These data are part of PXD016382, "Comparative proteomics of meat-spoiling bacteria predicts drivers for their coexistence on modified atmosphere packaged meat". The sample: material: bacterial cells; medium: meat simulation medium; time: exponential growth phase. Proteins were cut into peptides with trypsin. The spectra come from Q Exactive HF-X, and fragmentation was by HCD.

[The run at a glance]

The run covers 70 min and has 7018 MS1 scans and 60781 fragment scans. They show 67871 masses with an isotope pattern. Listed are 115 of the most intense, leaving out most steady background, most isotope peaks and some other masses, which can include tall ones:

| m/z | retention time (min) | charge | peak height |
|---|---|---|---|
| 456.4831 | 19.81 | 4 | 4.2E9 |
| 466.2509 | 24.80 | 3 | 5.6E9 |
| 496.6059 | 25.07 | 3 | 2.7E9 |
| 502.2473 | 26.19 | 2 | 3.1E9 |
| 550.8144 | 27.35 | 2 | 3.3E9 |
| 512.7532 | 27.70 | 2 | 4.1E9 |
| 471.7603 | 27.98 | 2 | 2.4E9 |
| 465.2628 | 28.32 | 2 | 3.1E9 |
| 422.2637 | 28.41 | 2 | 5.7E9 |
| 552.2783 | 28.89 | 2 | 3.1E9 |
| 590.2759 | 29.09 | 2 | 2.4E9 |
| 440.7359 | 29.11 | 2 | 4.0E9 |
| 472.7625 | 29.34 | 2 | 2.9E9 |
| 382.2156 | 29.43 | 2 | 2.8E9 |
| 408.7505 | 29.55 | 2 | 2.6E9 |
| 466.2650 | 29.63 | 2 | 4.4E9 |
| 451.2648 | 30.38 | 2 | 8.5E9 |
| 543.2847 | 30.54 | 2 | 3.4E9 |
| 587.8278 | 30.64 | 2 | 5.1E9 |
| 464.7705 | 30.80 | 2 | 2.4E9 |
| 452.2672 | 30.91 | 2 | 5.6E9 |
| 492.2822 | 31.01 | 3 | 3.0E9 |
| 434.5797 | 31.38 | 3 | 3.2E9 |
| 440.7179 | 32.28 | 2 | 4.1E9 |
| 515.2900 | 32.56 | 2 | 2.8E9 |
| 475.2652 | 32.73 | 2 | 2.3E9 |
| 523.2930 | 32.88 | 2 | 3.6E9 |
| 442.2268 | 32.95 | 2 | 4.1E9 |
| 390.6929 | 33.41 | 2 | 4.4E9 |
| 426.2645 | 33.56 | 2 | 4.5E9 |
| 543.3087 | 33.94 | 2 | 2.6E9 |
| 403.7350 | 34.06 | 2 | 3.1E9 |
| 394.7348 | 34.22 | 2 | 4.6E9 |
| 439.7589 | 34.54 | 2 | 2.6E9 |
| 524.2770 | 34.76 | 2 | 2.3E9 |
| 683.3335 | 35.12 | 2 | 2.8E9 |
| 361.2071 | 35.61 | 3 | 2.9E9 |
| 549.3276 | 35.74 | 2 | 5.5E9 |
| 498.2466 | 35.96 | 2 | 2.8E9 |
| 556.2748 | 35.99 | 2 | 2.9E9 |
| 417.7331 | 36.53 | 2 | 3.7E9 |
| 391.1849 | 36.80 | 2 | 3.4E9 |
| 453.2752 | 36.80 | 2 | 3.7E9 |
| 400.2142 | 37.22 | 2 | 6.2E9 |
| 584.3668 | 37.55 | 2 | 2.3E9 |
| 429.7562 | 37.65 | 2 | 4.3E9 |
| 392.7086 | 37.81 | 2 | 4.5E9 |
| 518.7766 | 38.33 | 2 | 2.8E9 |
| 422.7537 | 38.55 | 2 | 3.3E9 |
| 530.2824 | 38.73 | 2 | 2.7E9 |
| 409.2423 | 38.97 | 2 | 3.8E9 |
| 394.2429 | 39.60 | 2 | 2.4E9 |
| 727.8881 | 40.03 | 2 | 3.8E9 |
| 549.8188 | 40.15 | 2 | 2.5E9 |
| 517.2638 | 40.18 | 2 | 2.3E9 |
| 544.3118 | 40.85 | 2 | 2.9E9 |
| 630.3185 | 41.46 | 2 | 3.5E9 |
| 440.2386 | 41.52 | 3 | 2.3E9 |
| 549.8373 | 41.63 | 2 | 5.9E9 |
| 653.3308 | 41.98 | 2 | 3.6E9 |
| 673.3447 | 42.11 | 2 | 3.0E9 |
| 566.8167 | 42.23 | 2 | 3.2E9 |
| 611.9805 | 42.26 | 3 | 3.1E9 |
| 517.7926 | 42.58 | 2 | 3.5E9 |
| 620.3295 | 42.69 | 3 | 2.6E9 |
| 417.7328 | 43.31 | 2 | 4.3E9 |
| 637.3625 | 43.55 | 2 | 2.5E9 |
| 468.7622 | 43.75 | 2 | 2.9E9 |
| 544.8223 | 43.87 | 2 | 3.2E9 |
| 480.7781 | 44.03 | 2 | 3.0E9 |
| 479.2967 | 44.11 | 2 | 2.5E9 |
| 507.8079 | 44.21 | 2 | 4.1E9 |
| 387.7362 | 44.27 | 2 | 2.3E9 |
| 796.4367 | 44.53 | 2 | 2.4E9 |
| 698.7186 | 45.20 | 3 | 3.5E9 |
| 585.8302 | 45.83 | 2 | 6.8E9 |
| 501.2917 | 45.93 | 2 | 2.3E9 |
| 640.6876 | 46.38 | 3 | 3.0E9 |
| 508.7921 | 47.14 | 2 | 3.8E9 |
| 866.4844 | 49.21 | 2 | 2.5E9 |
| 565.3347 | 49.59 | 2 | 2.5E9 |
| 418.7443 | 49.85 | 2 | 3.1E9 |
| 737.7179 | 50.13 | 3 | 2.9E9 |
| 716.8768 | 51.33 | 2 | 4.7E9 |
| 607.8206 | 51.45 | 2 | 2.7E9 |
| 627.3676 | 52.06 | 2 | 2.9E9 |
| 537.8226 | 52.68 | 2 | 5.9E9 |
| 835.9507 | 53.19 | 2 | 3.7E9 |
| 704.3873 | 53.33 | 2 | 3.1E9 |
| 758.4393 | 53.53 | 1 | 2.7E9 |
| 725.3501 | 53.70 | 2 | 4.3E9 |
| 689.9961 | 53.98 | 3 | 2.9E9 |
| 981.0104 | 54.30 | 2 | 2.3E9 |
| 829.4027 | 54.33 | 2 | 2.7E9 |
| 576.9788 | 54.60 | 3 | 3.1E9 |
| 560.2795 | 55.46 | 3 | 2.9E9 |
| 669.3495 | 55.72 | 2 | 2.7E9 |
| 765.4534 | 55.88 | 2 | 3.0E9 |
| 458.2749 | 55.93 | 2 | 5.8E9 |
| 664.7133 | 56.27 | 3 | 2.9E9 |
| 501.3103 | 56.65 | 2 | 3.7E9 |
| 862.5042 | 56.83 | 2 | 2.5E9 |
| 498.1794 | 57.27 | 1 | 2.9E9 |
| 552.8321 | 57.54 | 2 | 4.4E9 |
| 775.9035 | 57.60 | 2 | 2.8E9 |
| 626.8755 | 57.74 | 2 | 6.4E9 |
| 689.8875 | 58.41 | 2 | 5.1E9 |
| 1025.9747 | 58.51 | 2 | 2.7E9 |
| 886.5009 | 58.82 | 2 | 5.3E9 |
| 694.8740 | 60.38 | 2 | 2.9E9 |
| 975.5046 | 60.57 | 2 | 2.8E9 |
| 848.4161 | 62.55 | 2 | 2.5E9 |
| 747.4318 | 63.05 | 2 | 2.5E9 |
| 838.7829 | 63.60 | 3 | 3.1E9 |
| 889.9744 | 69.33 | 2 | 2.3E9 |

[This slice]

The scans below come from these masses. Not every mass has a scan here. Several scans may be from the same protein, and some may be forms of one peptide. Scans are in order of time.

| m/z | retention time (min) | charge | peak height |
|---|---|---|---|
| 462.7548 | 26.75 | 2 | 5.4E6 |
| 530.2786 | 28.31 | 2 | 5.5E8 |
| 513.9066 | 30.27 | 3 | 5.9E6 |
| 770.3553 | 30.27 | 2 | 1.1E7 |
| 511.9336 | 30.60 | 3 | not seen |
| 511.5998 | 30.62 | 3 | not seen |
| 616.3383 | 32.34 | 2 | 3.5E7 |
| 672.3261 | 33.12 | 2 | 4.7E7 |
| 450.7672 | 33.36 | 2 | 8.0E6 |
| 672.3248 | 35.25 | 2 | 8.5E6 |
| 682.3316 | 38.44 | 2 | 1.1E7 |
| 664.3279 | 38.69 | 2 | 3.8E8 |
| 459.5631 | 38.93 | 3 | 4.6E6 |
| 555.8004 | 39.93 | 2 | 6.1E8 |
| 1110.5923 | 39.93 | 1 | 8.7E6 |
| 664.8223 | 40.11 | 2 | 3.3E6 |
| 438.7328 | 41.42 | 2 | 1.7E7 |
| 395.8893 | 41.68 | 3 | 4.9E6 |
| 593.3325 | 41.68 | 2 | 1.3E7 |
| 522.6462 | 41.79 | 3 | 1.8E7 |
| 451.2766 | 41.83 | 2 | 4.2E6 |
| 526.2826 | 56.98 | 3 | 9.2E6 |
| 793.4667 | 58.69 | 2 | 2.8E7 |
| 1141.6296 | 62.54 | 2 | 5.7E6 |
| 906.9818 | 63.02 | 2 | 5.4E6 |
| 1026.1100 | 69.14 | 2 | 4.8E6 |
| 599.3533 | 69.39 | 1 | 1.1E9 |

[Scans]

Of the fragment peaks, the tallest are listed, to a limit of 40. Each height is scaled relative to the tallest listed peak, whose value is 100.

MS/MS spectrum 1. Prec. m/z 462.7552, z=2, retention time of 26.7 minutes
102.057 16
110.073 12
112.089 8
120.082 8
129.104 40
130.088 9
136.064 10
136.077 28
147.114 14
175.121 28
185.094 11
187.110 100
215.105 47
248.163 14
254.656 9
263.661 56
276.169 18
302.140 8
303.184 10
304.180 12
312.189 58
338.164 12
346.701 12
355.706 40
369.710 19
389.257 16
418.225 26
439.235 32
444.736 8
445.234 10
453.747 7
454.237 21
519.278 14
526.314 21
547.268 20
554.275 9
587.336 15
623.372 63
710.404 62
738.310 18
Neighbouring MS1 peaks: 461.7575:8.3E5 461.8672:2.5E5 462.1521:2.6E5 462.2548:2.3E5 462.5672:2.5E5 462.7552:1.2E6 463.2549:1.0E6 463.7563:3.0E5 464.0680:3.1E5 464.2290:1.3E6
Sequences that fit:
1) DVSPHTLR (confidence 0.99)
From: Tyrosine recombinase XerD (xerD, A0AB35G0C1)
Peak annotations: imm. H 110.073, imm. R-NH3 112.089, y1 175.121, internal-SP 185.094, a2 187.110, b2 215.105, y4-H2O²⁺ 254.656, y4²⁺ 263.661, b3 302.140, y5-H2O²⁺ 303.184, y5²⁺ 312.189, y6-H2O²⁺ 346.701, y6²⁺ 355.706, y3 389.257, prec-H2O²⁺ 453.747, prec-NH3²⁺ 454.237, y4 526.314, y5 623.372, y6 710.404

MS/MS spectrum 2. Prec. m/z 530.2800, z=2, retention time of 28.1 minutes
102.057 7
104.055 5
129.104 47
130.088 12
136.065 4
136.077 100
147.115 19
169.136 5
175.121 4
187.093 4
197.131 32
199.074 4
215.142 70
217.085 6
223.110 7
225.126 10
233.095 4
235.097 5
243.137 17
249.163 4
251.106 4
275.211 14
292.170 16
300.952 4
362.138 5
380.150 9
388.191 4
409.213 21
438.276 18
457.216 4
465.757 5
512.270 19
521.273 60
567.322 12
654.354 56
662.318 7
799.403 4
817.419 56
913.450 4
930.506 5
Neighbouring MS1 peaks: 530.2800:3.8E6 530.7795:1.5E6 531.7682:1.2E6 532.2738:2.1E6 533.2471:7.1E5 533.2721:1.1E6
Sequences that fit:
1) ELYSEYKK (confidence 0.99)
From: Transcriptional regulator (KIJ07_04630, A0ABS7V431)
Peak annotations: a1 102.057, y1-H2O 129.104, y1-NH3 130.088, imm. Y 136.077, y1 147.115, internal-SE-H2O 199.074, a2 215.142, internal-SE 217.085, internal-YS-CO 223.110, b2-H2O 225.126, internal-YS-H2O 233.095, b2 243.137, internal-YS 251.106, y2 275.211, internal-YK 292.170, internal-YSE-H2O 362.138, internal-YSE 380.150, b3-H2O 388.191, y6²⁺ 409.213, y3 438.276, y7²⁺ 465.757, prec-H2O²⁺ 521.273, y4 567.322, y5 654.354, y6-H2O 799.403, y6 817.419, y7 930.506

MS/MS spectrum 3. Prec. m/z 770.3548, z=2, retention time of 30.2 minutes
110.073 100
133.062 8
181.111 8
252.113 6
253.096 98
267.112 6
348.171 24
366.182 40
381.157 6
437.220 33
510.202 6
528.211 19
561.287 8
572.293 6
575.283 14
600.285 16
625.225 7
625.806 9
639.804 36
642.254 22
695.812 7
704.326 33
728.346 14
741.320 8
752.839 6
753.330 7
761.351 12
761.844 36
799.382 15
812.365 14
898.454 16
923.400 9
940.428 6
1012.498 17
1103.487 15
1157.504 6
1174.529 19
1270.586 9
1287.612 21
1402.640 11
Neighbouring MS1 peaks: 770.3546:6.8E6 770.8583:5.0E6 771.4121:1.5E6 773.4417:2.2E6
Sequences that fit:
1) HDIAYQAVNHEEN (confidence 0.99)
From: Phosphoribosylamine--glycine ligase (purD, A0AB35FZ96)
Peak annotations: imm. H 110.073, y1 133.062, internal-NH 252.113, b2 253.096, internal-HE 267.112, b3-H2O 348.171, b3 366.182, internal-NHE 381.157, b4 437.220, y4-H2O 510.202, y4 528.211, a5 572.293, b10²⁺ 575.283, b5 600.285, y5-NH3 625.225, b11²⁺ 639.804, y5 642.254, b12-NH3²⁺ 695.812, b12²⁺ 704.326, b6 728.346, y6 741.320, prec-H2O²⁺ 761.351, prec-NH3²⁺ 761.844, b7 799.382, y7 812.365, b8 898.454, y8-NH3 923.400, y8 940.428, b9 1012.498, y9 1103.487, y10-NH3 1157.504, y10 1174.529, y11-NH3 1270.586, y11 1287.612, y12 1402.640

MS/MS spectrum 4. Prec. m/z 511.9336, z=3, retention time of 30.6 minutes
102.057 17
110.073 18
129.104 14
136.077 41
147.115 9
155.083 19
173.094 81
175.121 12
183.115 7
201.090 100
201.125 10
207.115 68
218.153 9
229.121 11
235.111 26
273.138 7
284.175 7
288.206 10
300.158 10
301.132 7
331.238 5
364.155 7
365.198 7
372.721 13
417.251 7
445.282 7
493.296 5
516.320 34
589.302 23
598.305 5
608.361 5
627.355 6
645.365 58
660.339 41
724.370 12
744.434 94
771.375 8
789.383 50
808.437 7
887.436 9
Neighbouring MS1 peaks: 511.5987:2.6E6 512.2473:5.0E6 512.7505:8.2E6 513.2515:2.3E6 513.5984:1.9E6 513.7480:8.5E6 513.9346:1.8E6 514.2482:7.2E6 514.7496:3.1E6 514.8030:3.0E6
Sequences that fit:
1) NGMITHAPLAQDHK as its M+1 isotope (confidence 0.50)
From: Phosphoribosylamine--glycine ligase (purD, A0AB35FZ96), if the peptide is right
Peak annotations: imm. H 110.073, y1-H2O 129.104, y1 147.115, y2 284.175, y5 598.305, y7 808.437

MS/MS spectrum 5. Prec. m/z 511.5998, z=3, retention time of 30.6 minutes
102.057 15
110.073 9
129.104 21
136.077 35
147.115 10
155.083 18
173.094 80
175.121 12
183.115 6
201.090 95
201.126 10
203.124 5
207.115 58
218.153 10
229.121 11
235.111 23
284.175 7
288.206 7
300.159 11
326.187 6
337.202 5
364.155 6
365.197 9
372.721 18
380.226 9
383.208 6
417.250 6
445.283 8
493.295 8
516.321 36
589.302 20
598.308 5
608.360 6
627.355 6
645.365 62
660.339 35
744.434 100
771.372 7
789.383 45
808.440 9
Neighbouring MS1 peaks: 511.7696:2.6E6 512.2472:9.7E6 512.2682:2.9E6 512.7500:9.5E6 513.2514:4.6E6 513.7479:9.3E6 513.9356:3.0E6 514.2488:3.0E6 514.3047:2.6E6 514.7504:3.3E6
Sequences that fit:
1) NGMITHAPLAQDHK (confidence 0.60)
From: Phosphoribosylamine--glycine ligase (purD, A0AB35FZ96), if the peptide is right
Peak annotations: imm. H 110.073, y1-H2O 129.104, y1 147.115, y2 284.175, y7 808.440

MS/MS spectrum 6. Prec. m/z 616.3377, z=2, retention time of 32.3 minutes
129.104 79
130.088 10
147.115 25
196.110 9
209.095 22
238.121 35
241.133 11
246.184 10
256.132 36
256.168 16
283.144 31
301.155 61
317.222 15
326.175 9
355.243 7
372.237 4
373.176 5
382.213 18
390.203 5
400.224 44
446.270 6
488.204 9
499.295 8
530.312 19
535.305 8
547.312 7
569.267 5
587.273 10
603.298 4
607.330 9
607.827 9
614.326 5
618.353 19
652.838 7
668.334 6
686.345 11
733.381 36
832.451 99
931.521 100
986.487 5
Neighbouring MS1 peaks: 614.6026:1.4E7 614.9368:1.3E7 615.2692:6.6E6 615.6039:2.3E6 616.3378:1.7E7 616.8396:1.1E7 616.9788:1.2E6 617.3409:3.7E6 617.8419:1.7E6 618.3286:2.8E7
Sequences that fit:
1) QATVSGEIEAVK (confidence 0.99)
From: SpaA isopeptide-forming pilin-related protein (RAK27_14085, A0AAW9JTC4, Carnobacterium maltaromaticum)
Peak annotations: y1-H2O 129.104, y1-NH3 130.088, y1 147.115, y2 246.184, b3-H2O 283.144, b3 301.155, y3 317.222, internal-VSGE 373.176, b4-H2O 382.213, b4 400.224, y4 446.270, prec-H2O²⁺ 607.330, prec-NH3²⁺ 607.827, y8 832.451, y9 931.521, b10 986.487

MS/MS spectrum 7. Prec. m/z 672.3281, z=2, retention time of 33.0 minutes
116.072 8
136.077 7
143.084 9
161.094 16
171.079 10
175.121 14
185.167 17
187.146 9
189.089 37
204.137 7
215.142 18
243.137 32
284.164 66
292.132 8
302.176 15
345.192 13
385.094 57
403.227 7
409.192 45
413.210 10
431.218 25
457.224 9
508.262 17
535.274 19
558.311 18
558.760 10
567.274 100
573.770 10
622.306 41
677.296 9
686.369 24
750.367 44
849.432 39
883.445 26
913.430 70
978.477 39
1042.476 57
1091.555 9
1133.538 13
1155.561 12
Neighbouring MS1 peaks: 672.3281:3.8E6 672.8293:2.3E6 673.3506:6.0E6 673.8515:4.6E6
Sequences that fit:
1) STIEYQNVSM(ox)R (confidence 0.99)
From: Transcriptional regulator (KIJ07_04630, A0ABS7V431)
Peak annotations: imm. Y 136.077, a2 161.094, b2-H2O 171.079, y1 175.121, internal-TI-CO 187.146, b2 189.089, internal-TI 215.142, internal-IE 243.137, b3-H2O 284.164, internal-YQ 292.132, b3 302.176, y3-CH4SO 345.192, a4 403.227, y3 409.192, b4-H2O 413.210, b4 431.218, y7²⁺ 457.224, y4 508.262, y5-CH4SO 558.311, y5 622.306, y6-CH4SO 686.369, y6 750.367, y7-CH4SO 849.432, y7 913.430, y8-CH4SO 978.477, y8 1042.476, y9 1155.561

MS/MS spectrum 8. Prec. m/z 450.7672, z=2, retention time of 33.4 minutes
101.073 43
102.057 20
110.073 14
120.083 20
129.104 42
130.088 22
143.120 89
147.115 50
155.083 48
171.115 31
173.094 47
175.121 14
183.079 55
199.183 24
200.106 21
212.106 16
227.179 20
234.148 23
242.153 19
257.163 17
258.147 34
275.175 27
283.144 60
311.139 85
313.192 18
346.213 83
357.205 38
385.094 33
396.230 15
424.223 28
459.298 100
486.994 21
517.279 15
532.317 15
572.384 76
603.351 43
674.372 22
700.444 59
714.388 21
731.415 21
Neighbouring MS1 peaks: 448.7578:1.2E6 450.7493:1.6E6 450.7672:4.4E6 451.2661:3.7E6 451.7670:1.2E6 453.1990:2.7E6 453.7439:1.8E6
Sequences that fit:
1) EAGALLAQK (confidence 0.99)
From: Chloride channel protein (KII88_05305, A0AB35FZL2)
Peak annotations: imm. Q 101.073, a1 102.057, y1-H2O 129.104, y1-NH3 130.088, y1 147.115, a2 173.094, b2-H2O 183.079, internal-LL-CO 199.183, internal-AQ 200.106, internal-LL 227.179, internal-GAL 242.153, y2-H2O 257.163, y2-NH3 258.147, y2 275.175, b4-H2O 311.139, internal-LAQ 313.192, y3 346.213, b5-H2O 424.223, y4 459.298, y5 572.384, y7 700.444

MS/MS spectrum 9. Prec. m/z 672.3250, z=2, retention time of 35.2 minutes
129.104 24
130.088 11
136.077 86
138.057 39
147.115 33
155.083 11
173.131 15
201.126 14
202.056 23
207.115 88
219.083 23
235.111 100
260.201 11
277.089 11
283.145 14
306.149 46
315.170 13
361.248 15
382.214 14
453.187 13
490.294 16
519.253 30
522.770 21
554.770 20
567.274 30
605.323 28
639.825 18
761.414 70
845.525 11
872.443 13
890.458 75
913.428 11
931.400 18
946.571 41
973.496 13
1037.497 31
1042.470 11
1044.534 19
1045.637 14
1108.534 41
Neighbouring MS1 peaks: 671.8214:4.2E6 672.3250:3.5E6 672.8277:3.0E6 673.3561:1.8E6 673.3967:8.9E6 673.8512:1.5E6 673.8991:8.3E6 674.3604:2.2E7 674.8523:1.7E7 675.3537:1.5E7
Sequences that fit:
1) YAAM(ox)EGVDETIK as its M+1 isotope (confidence 0.90)
From: Cytochrome ubiquinol oxidase subunit I (KII88_06985, A0AB35G0G5)
Peak annotations: y1-H2O 129.104, y1-NH3 130.088, imm. Y 136.077, y1 147.115, a2 207.115, internal-AM(ox) 219.083, b2 235.111, y2 260.201, internal-M(ox)E 277.089, b3 306.149, y3 361.248, b4 453.187, y4 490.294, y9²⁺ 519.253, y10-CH4SO²⁺ 522.770, y10²⁺ 554.770, y5 605.323, prec-CH4SO²⁺ 639.825, y7 761.414, y8-H2O 872.443, y8 890.458, y9-CH4SO 973.496, y9 1037.497, y10-CH4SO 1044.534, y10 1108.534

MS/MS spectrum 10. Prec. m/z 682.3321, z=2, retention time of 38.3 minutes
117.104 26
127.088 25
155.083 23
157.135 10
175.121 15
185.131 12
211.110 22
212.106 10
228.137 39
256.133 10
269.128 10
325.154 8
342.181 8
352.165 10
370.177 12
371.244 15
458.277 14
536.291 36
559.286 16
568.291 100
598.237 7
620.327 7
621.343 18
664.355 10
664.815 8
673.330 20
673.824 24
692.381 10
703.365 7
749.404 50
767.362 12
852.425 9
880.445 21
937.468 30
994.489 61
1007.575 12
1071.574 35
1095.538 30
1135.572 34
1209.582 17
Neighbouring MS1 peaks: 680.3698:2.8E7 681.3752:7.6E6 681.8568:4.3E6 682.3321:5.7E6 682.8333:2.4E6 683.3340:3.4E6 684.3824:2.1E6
Sequences that fit:
1) GPNTGGMGAYSPVR (confidence 0.99)
From: Phosphoribosylamine--glycine ligase (purD, A0AB35FZ96)
Peak annotations: a2 127.088, b2 155.083, y1 175.121, internal-PN 212.106, b3 269.128, a4 342.181, b4-H2O 352.165, b4 370.177, y3 371.244, y4 458.277, b7-NH3 598.237, y5 621.343, prec-H2O²⁺ 673.330, prec-NH3²⁺ 673.824, y6 692.381, y7 749.404, y8 880.445, y9 937.468, y10 994.489, y11 1095.538, y12 1209.582

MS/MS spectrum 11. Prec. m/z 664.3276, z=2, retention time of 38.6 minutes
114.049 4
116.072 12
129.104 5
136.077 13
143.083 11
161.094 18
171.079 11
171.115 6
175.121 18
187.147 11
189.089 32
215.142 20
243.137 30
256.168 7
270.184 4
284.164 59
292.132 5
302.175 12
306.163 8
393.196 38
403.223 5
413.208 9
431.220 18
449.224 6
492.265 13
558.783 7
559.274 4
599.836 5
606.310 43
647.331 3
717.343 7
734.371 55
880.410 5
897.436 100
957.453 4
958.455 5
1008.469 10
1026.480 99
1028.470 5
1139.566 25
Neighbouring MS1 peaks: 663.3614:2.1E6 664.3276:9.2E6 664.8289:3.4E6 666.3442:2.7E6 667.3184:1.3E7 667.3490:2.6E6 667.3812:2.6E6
Against scan 7, this peptide measures about 16.00 Da lighter. Shared peaks include that scan's b2, b3, b4 and y1. Moved by the same mass: scan 7's y3 to 393.196, y4 to 492.265, y5 to 606.310, y6 to 734.371, y7 to 897.436.
Sequences that fit:
1) STIEYQNVSMR (confidence 0.99)
From: Transcriptional regulator (KIJ07_04630, A0ABS7V431)
Peak annotations: imm. Y 136.077, a2 161.094, b2-H2O 171.079, y1 175.121, internal-TI-CO 187.147, b2 189.089, internal-TI 215.142, internal-IE 243.137, b3-H2O 284.164, internal-YQ 292.132, b3 302.175, y2 306.163, y3 393.196, a4 403.223, b4-H2O 413.208, b4 431.220, y7²⁺ 449.224, y4 492.265, y5 606.310, y6-NH3 717.343, y6 734.371, y7-NH3 880.410, y7 897.436, y8-H2O 1008.469, y8 1026.480, y9 1139.566

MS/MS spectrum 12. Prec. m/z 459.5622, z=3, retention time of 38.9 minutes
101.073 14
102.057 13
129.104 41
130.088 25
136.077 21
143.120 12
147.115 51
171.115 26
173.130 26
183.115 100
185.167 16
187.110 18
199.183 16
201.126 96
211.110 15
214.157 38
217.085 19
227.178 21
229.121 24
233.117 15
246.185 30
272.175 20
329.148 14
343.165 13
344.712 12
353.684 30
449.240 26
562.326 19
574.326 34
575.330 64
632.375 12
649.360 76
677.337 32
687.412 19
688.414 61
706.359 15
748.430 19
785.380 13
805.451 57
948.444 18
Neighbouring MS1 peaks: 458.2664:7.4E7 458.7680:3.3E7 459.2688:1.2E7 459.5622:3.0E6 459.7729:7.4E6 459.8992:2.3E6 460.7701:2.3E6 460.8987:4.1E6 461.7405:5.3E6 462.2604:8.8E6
Sequences that fit:
1) LSEVYDNFHPR (confidence 0.90)
From: Tyrosine recombinase XerD (xerD, A0AB35G0C1)
Peak annotations: imm. E 102.057, imm. Y 136.077, a2 173.130, b2-H2O 183.115, b2 201.126, y2 272.175, y6 785.380, y7 948.444

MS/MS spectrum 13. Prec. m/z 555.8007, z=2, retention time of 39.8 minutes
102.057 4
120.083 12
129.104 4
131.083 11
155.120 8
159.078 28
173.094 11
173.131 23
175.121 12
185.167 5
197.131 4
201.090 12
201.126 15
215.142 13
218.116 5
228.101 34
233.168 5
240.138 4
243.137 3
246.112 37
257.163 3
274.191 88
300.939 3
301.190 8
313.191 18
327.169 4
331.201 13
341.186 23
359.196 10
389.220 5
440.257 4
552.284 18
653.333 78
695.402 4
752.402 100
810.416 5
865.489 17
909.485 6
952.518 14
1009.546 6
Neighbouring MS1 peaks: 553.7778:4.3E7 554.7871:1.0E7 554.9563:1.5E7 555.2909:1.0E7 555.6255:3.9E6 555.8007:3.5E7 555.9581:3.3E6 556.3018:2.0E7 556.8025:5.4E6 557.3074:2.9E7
Sequences that fit:
1) TGSIVTYDVR (confidence 0.99)
From: Transcriptional regulator (KIJ07_04630, A0ABS7V431)
Peak annotations: a2 131.083, b2 159.078, internal-SI-CO 173.131, y1 175.121, internal-SI 201.126, a3 218.116, b3-H2O 228.101, b3 246.112, y2-NH3 257.163, y2 274.191, y5²⁺ 327.169, a4 331.201, b4-H2O 341.186, b4 359.196, y3 389.220, b5-H2O 440.257, y4 552.284, y5 653.333, y6 752.402, y7 865.489, y8 952.518, y9 1009.546

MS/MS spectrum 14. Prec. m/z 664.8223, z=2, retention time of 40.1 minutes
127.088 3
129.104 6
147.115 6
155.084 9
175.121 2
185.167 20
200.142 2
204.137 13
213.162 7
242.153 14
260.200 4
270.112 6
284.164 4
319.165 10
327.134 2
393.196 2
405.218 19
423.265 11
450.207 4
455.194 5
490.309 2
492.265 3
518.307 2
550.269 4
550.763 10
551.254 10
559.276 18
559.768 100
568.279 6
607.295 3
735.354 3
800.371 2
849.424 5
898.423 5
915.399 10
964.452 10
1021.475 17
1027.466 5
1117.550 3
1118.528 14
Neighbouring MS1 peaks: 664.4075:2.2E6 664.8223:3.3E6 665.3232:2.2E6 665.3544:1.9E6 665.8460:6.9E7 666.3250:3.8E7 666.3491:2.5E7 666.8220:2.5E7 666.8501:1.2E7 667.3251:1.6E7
Against scan 11, the neutral mass is about 0.99 Da heavier. The peaks in common include scan 11's y1, y3 and y4. Moved by the same mass: scan 11's y5 to 607.295, y6 to 735.354, y7 to 898.423, y8 to 1027.466.
Sequences that fit:
1) STIEYQN(deam)VSMR (confidence 0.90)
From: Transcriptional regulator (KIJ07_04630, A0ABS7V431)
Peak annotations: y1 175.121, b3-H2O 284.164, y3 393.196, y4 492.265, y5 607.295, y6 735.354, y7 898.423, y8 1027.466

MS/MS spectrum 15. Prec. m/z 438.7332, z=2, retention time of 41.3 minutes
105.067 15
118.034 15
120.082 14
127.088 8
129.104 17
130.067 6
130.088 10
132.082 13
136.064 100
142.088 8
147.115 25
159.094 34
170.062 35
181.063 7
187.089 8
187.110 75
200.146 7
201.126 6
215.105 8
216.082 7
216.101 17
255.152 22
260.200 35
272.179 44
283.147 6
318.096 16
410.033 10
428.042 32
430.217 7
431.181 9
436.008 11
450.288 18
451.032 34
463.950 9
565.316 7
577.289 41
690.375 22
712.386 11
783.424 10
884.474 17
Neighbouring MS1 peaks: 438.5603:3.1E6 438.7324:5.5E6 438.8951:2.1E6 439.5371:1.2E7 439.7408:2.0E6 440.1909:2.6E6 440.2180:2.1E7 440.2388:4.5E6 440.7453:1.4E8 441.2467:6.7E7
Sequences that fit:
1) WISDDIK (confidence 0.99)
From: Phosphoribosylamine--glycine ligase (purD, A0AB35FZ96)
Peak annotations: y1-H2O 129.104, y1-NH3 130.088, y1 147.115, imm. W 159.094, y2 260.200, a2 272.179, prec-NH3²⁺ 430.217, y5 577.289, y6 690.375

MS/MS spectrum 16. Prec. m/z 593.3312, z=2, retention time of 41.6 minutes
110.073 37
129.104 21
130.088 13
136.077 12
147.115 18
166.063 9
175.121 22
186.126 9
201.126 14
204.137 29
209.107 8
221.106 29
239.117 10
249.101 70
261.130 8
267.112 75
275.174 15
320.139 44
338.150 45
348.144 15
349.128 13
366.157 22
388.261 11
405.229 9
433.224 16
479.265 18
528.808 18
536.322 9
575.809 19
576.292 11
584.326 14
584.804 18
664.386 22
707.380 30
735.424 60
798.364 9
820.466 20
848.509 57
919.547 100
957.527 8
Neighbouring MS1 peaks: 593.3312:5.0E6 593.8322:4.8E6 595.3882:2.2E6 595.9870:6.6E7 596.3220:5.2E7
Sequences that fit:
1) EHALAQTFLR (confidence 0.99)
From: Phosphoribosylamine--glycine ligase (purD, A0AB35FZ96)
Peak annotations: imm. H 110.073, y1 175.121, internal-HA 209.107, a2 239.117, b2-H2O 249.101, b2 267.112, b3-H2O 320.139, b3 338.150, b4-H2O 433.224, y9²⁺ 528.808, y4 536.322, prec-H2O²⁺ 584.326, y5 664.386, y6 735.424, y7 848.509, y8 919.547

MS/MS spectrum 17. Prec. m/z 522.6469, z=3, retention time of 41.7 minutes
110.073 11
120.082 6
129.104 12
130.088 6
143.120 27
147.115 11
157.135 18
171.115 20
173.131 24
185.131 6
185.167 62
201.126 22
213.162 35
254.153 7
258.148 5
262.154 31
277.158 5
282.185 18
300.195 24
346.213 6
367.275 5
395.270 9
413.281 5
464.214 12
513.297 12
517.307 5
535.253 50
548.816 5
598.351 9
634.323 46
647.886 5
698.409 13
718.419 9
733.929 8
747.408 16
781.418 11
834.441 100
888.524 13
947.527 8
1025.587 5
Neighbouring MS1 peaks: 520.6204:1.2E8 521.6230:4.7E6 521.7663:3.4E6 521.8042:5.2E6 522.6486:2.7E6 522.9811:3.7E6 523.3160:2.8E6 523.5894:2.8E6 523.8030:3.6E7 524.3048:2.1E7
Sequences that fit:
1) VATVVAHGISATLAQK (confidence 0.99)
From: Phosphoribosylamine--glycine ligase (purD, A0AB35FZ96)
Peak annotations: imm. H 110.073, y1-H2O 129.104, y1-NH3 130.088, a2 143.120, y1 147.115, b2 171.115, b3-H2O 254.153, y2-NH3 258.148, internal-TVV-H2O 282.185, internal-TVV 300.195, y3 346.213, y10²⁺ 513.297, y11²⁺ 548.816, y12²⁺ 598.351, y13²⁺ 647.886, y14²⁺ 698.409, y7 718.419, y15²⁺ 733.929, y9 888.524, y10 1025.587

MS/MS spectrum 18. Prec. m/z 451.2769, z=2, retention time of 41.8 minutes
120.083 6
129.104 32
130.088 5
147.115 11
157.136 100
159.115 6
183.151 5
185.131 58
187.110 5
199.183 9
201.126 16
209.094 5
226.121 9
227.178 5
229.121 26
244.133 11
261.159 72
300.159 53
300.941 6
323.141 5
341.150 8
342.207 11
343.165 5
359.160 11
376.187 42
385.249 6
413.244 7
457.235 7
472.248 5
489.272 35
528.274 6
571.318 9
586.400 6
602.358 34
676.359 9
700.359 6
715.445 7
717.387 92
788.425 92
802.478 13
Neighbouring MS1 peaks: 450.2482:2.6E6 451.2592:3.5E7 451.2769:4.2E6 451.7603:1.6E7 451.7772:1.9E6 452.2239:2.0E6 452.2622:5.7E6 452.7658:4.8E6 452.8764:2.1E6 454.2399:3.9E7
Sequences that fit:
1) VSELVNLK (confidence 0.85)
From: Tyrosine recombinase XerD (xerD, A0AB35G0C1)
Peak annotations: y1-H2O 129.104, y1-NH3 130.088, y1 147.115, a2 159.115, b2 187.110, y5 586.400, y6 715.445, y7 802.478
Another precursor seems to contribute: IADLLDNK, charge 2, m/z 451.26; its peaks: b2 185.131, y2 261.159, b3 300.159, y3 376.187, b4 413.244, y4 489.272, y5 602.358, y6 717.387, y7 788.425

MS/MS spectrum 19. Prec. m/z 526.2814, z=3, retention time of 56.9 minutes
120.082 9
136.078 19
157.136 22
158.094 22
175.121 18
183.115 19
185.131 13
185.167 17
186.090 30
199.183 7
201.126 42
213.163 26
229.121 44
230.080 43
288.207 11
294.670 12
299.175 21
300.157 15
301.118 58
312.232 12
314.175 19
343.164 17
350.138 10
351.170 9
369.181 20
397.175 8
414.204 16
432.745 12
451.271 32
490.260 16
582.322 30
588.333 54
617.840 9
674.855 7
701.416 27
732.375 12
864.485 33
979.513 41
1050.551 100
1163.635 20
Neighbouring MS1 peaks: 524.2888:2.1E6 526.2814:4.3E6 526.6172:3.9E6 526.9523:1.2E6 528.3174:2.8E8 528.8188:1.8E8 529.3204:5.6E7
Sequences that fit:
1) IDNAIADYLHYIR (confidence 0.99)
From: Tyrosine recombinase XerD (xerD, A0AB35G0C1)
Peak annotations: imm. Y 136.078, internal-AI-CO 157.136, y1-NH3 158.094, y1 175.121, internal-AI 185.131, internal-NA 186.090, a2 201.126, b2 229.121, internal-DN 230.080, y2 288.207, y4²⁺ 294.670, internal-NAI 299.175, internal-IAD 300.157, internal-DNA 301.118, b3 343.164, internal-ADY 350.138, b4-NH3 397.175, b4 414.204, y6²⁺ 432.745, y3 451.271, y7²⁺ 490.260, y9²⁺ 582.322, y4 588.333, y10²⁺ 617.840, y5 701.416, y12²⁺ 732.375, y6 864.485, y7 979.513, y8 1050.551, y9 1163.635

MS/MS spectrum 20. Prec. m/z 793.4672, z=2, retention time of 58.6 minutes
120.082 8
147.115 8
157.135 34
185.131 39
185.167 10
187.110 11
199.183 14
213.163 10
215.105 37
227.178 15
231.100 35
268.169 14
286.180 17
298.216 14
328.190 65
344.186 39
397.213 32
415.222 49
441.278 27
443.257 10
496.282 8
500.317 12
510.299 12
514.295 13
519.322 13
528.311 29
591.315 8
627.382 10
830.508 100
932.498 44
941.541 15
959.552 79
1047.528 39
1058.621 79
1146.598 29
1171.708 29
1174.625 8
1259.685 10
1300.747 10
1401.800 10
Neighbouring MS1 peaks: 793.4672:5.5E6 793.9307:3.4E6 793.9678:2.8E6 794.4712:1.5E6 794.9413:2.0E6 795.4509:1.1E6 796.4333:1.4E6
Sequences that fit:
1) AITELVEPTISALTK (confidence 0.99)
From: Phosphoribosylamine--glycine ligase (purD, A0AB35FZ96)
Peak annotations: y1 147.115, a2 157.135, b2 185.131, internal-LV-CO 185.167, internal-LV 213.163, internal-TE 231.100, b3-H2O 268.169, b3 286.180, internal-ITE 344.186, b4-H2O 397.213, b4 415.222, internal-TELV 443.257, a5 500.317, b5-H2O 510.299, y5 519.322, b5 528.311, b6 627.382, y8 830.508, y9-H2O 941.541, y9 959.552, y10 1058.621, y11 1171.708, y12 1300.747, y13 1401.800
Another precursor seems to contribute: DVLLVDPMLATGGSAK, charge 2, m/z 793.94; its peaks: b2 215.105, b3 328.190, b4 441.278, y7 591.315, y10 932.498, y11 1047.528, y12 1146.598, y13 1259.685

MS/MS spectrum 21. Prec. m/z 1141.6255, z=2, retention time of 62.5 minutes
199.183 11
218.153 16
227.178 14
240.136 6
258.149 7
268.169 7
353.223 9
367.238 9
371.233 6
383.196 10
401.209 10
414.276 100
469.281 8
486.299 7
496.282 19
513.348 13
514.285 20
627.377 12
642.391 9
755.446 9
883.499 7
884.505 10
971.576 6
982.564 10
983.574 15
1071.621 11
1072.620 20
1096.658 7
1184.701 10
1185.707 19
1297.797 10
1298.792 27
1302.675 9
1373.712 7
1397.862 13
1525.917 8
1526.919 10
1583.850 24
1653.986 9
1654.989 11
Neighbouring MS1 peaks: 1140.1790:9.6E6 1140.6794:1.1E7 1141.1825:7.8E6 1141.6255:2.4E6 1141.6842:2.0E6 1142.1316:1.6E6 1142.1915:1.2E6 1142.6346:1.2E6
Sequences that fit:
1) GVTILTNPIAANTYLTDLYTK (confidence 0.90)
From: Phosphoribosylamine--glycine ligase (purD, A0AB35FZ96)
Peak annotations: b3-H2O 240.136, b3 258.149, b4-H2O 353.223, b4 371.233, y11 1302.675, y12 1373.712, y14 1583.850

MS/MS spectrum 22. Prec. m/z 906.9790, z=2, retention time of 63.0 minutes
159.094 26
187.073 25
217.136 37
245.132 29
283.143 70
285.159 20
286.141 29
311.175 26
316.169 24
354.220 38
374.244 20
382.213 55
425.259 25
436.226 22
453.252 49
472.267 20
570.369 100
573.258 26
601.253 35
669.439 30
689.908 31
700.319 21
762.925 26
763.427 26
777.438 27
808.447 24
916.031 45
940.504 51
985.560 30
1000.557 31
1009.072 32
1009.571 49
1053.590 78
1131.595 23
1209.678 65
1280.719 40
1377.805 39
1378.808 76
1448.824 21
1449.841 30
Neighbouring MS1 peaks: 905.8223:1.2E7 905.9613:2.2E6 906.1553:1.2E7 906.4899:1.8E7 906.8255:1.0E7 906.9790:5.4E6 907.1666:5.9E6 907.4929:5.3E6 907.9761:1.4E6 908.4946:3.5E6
Sequences that fit:
1) EGTPFAGVLYTGVMLTR as its M+1 isotope (confidence 0.90)
From: Phosphoribosylamine--glycine ligase (purD, A0AB35FZ96)
Peak annotations: b2 187.073, internal-PFA 316.169, y14²⁺ 762.925, y14²⁺ isotope 763.427, y7 777.438, y8 940.504, y9 1053.590, y11 1209.678, y12 1280.719

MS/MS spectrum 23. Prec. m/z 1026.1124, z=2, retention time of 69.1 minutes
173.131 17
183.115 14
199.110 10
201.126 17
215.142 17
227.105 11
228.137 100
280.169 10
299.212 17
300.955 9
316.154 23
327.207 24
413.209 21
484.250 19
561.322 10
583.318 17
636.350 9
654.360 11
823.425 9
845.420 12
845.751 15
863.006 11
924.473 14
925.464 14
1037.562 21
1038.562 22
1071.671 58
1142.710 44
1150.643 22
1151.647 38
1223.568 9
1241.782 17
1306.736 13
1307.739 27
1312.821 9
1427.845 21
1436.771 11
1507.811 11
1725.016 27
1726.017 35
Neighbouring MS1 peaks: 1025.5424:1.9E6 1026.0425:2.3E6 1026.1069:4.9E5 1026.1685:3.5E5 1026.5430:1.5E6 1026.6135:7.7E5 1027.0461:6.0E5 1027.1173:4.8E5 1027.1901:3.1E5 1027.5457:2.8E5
Sequences that fit:
1) GAVVPTVDAVAPLIINFAGVK (confidence 0.90)
From: Phosphoribosylamine--glycine ligase (purD, A0AB35FZ96)
Peak annotations: b3 228.137, a4 299.212, internal-TVD 316.154, b4 327.207, internal-PTVD 413.209, internal-PTVDA 484.250, internal-PTVDAV 583.318, y17²⁺ 863.006, y10 1071.671, y11 1142.710, y12 1241.782, y13 1312.821, y14 1427.845, y17 1725.016, y17 isotope 1726.017

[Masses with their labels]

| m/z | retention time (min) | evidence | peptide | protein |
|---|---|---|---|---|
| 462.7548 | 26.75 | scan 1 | DVSPHTLR | xerD |
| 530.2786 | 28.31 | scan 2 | ELYSEYKK | Transcriptional regulator (A0ABS7V431) |
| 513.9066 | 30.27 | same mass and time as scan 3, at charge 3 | HDIAYQAVNHEEN | purD |
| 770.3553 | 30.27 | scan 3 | HDIAYQAVNHEEN | purD |
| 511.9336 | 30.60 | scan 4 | NGMITHAPLAQDHK as its M+1 isotope (uncertain) | purD, if the peptide is right |
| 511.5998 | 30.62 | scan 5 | NGMITHAPLAQDHK (uncertain) | purD, if the peptide is right |
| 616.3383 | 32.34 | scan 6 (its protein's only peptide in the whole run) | QATVSGEIEAVK | SpaA isopeptide-forming pilin-related protein (A0AAW9JTC4) (rests on one peptide) |
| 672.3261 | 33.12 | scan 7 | STIEYQNVSM(ox)R | Transcriptional regulator (A0ABS7V431) |
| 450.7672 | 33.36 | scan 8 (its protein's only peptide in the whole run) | EAGALLAQK | Chloride channel protein (A0AB35FZL2) (rests on one peptide) |
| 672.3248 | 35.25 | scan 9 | YAAM(ox)EGVDETIK as its M+1 isotope | Cytochrome ubiquinol oxidase subunit I (A0AB35G0G5) |
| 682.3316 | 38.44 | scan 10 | GPNTGGMGAYSPVR | purD |
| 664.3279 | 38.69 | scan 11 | STIEYQNVSMR | Transcriptional regulator (A0ABS7V431) |
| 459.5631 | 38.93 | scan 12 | LSEVYDNFHPR | xerD |
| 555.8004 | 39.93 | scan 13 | TGSIVTYDVR | Transcriptional regulator (A0ABS7V431) |
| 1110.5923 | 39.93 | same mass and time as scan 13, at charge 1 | TGSIVTYDVR | Transcriptional regulator (A0ABS7V431) |
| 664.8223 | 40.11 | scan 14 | STIEYQN(deam)VSMR | Transcriptional regulator (A0ABS7V431) |
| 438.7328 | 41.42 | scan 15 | WISDDIK | purD |
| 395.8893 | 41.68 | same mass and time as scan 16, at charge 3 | EHALAQTFLR | purD |
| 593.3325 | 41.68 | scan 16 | EHALAQTFLR | purD |
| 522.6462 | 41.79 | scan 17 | VATVVAHGISATLAQK | purD |
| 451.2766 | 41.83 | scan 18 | VSELVNLK | xerD |
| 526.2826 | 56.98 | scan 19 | IDNAIADYLHYIR | xerD |
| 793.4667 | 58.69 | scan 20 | AITELVEPTISALTK | purD |
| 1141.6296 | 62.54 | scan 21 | GVTILTNPIAANTYLTDLYTK | purD |
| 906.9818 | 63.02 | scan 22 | EGTPFAGVLYTGVMLTR as its M+1 isotope | purD |
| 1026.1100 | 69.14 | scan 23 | GAVVPTVDAVAPLIINFAGVK | purD |
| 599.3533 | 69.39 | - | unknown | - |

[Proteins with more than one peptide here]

- Scans 1, 12, 18 and 19: 4 peptides of Tyrosine recombinase XerD (xerD, A0AB35G0C1). These scans cover residues 5-17, 150-157, 240-247 and 287-297 of its 298 residues.
- Scans 2, 7, 11, 13 and 14: 3 peptides of Transcriptional regulator (KIJ07_04630, A0ABS7V431). These scans cover residues 6-16, 20-27 and 32-41 of its 56 residues.
- Scans 3, 10, 15, 16, 17, 20, 21, 22 and 23: 9 peptides of Phosphoribosylamine--glycine ligase (purD, A0AB35FZ96). These scans cover residues 13-22, 154-174, 221-241, 244-275, 343-363, 372-387 and 404-416 of its 416 residues. Scans 4 and 5 may belong here too.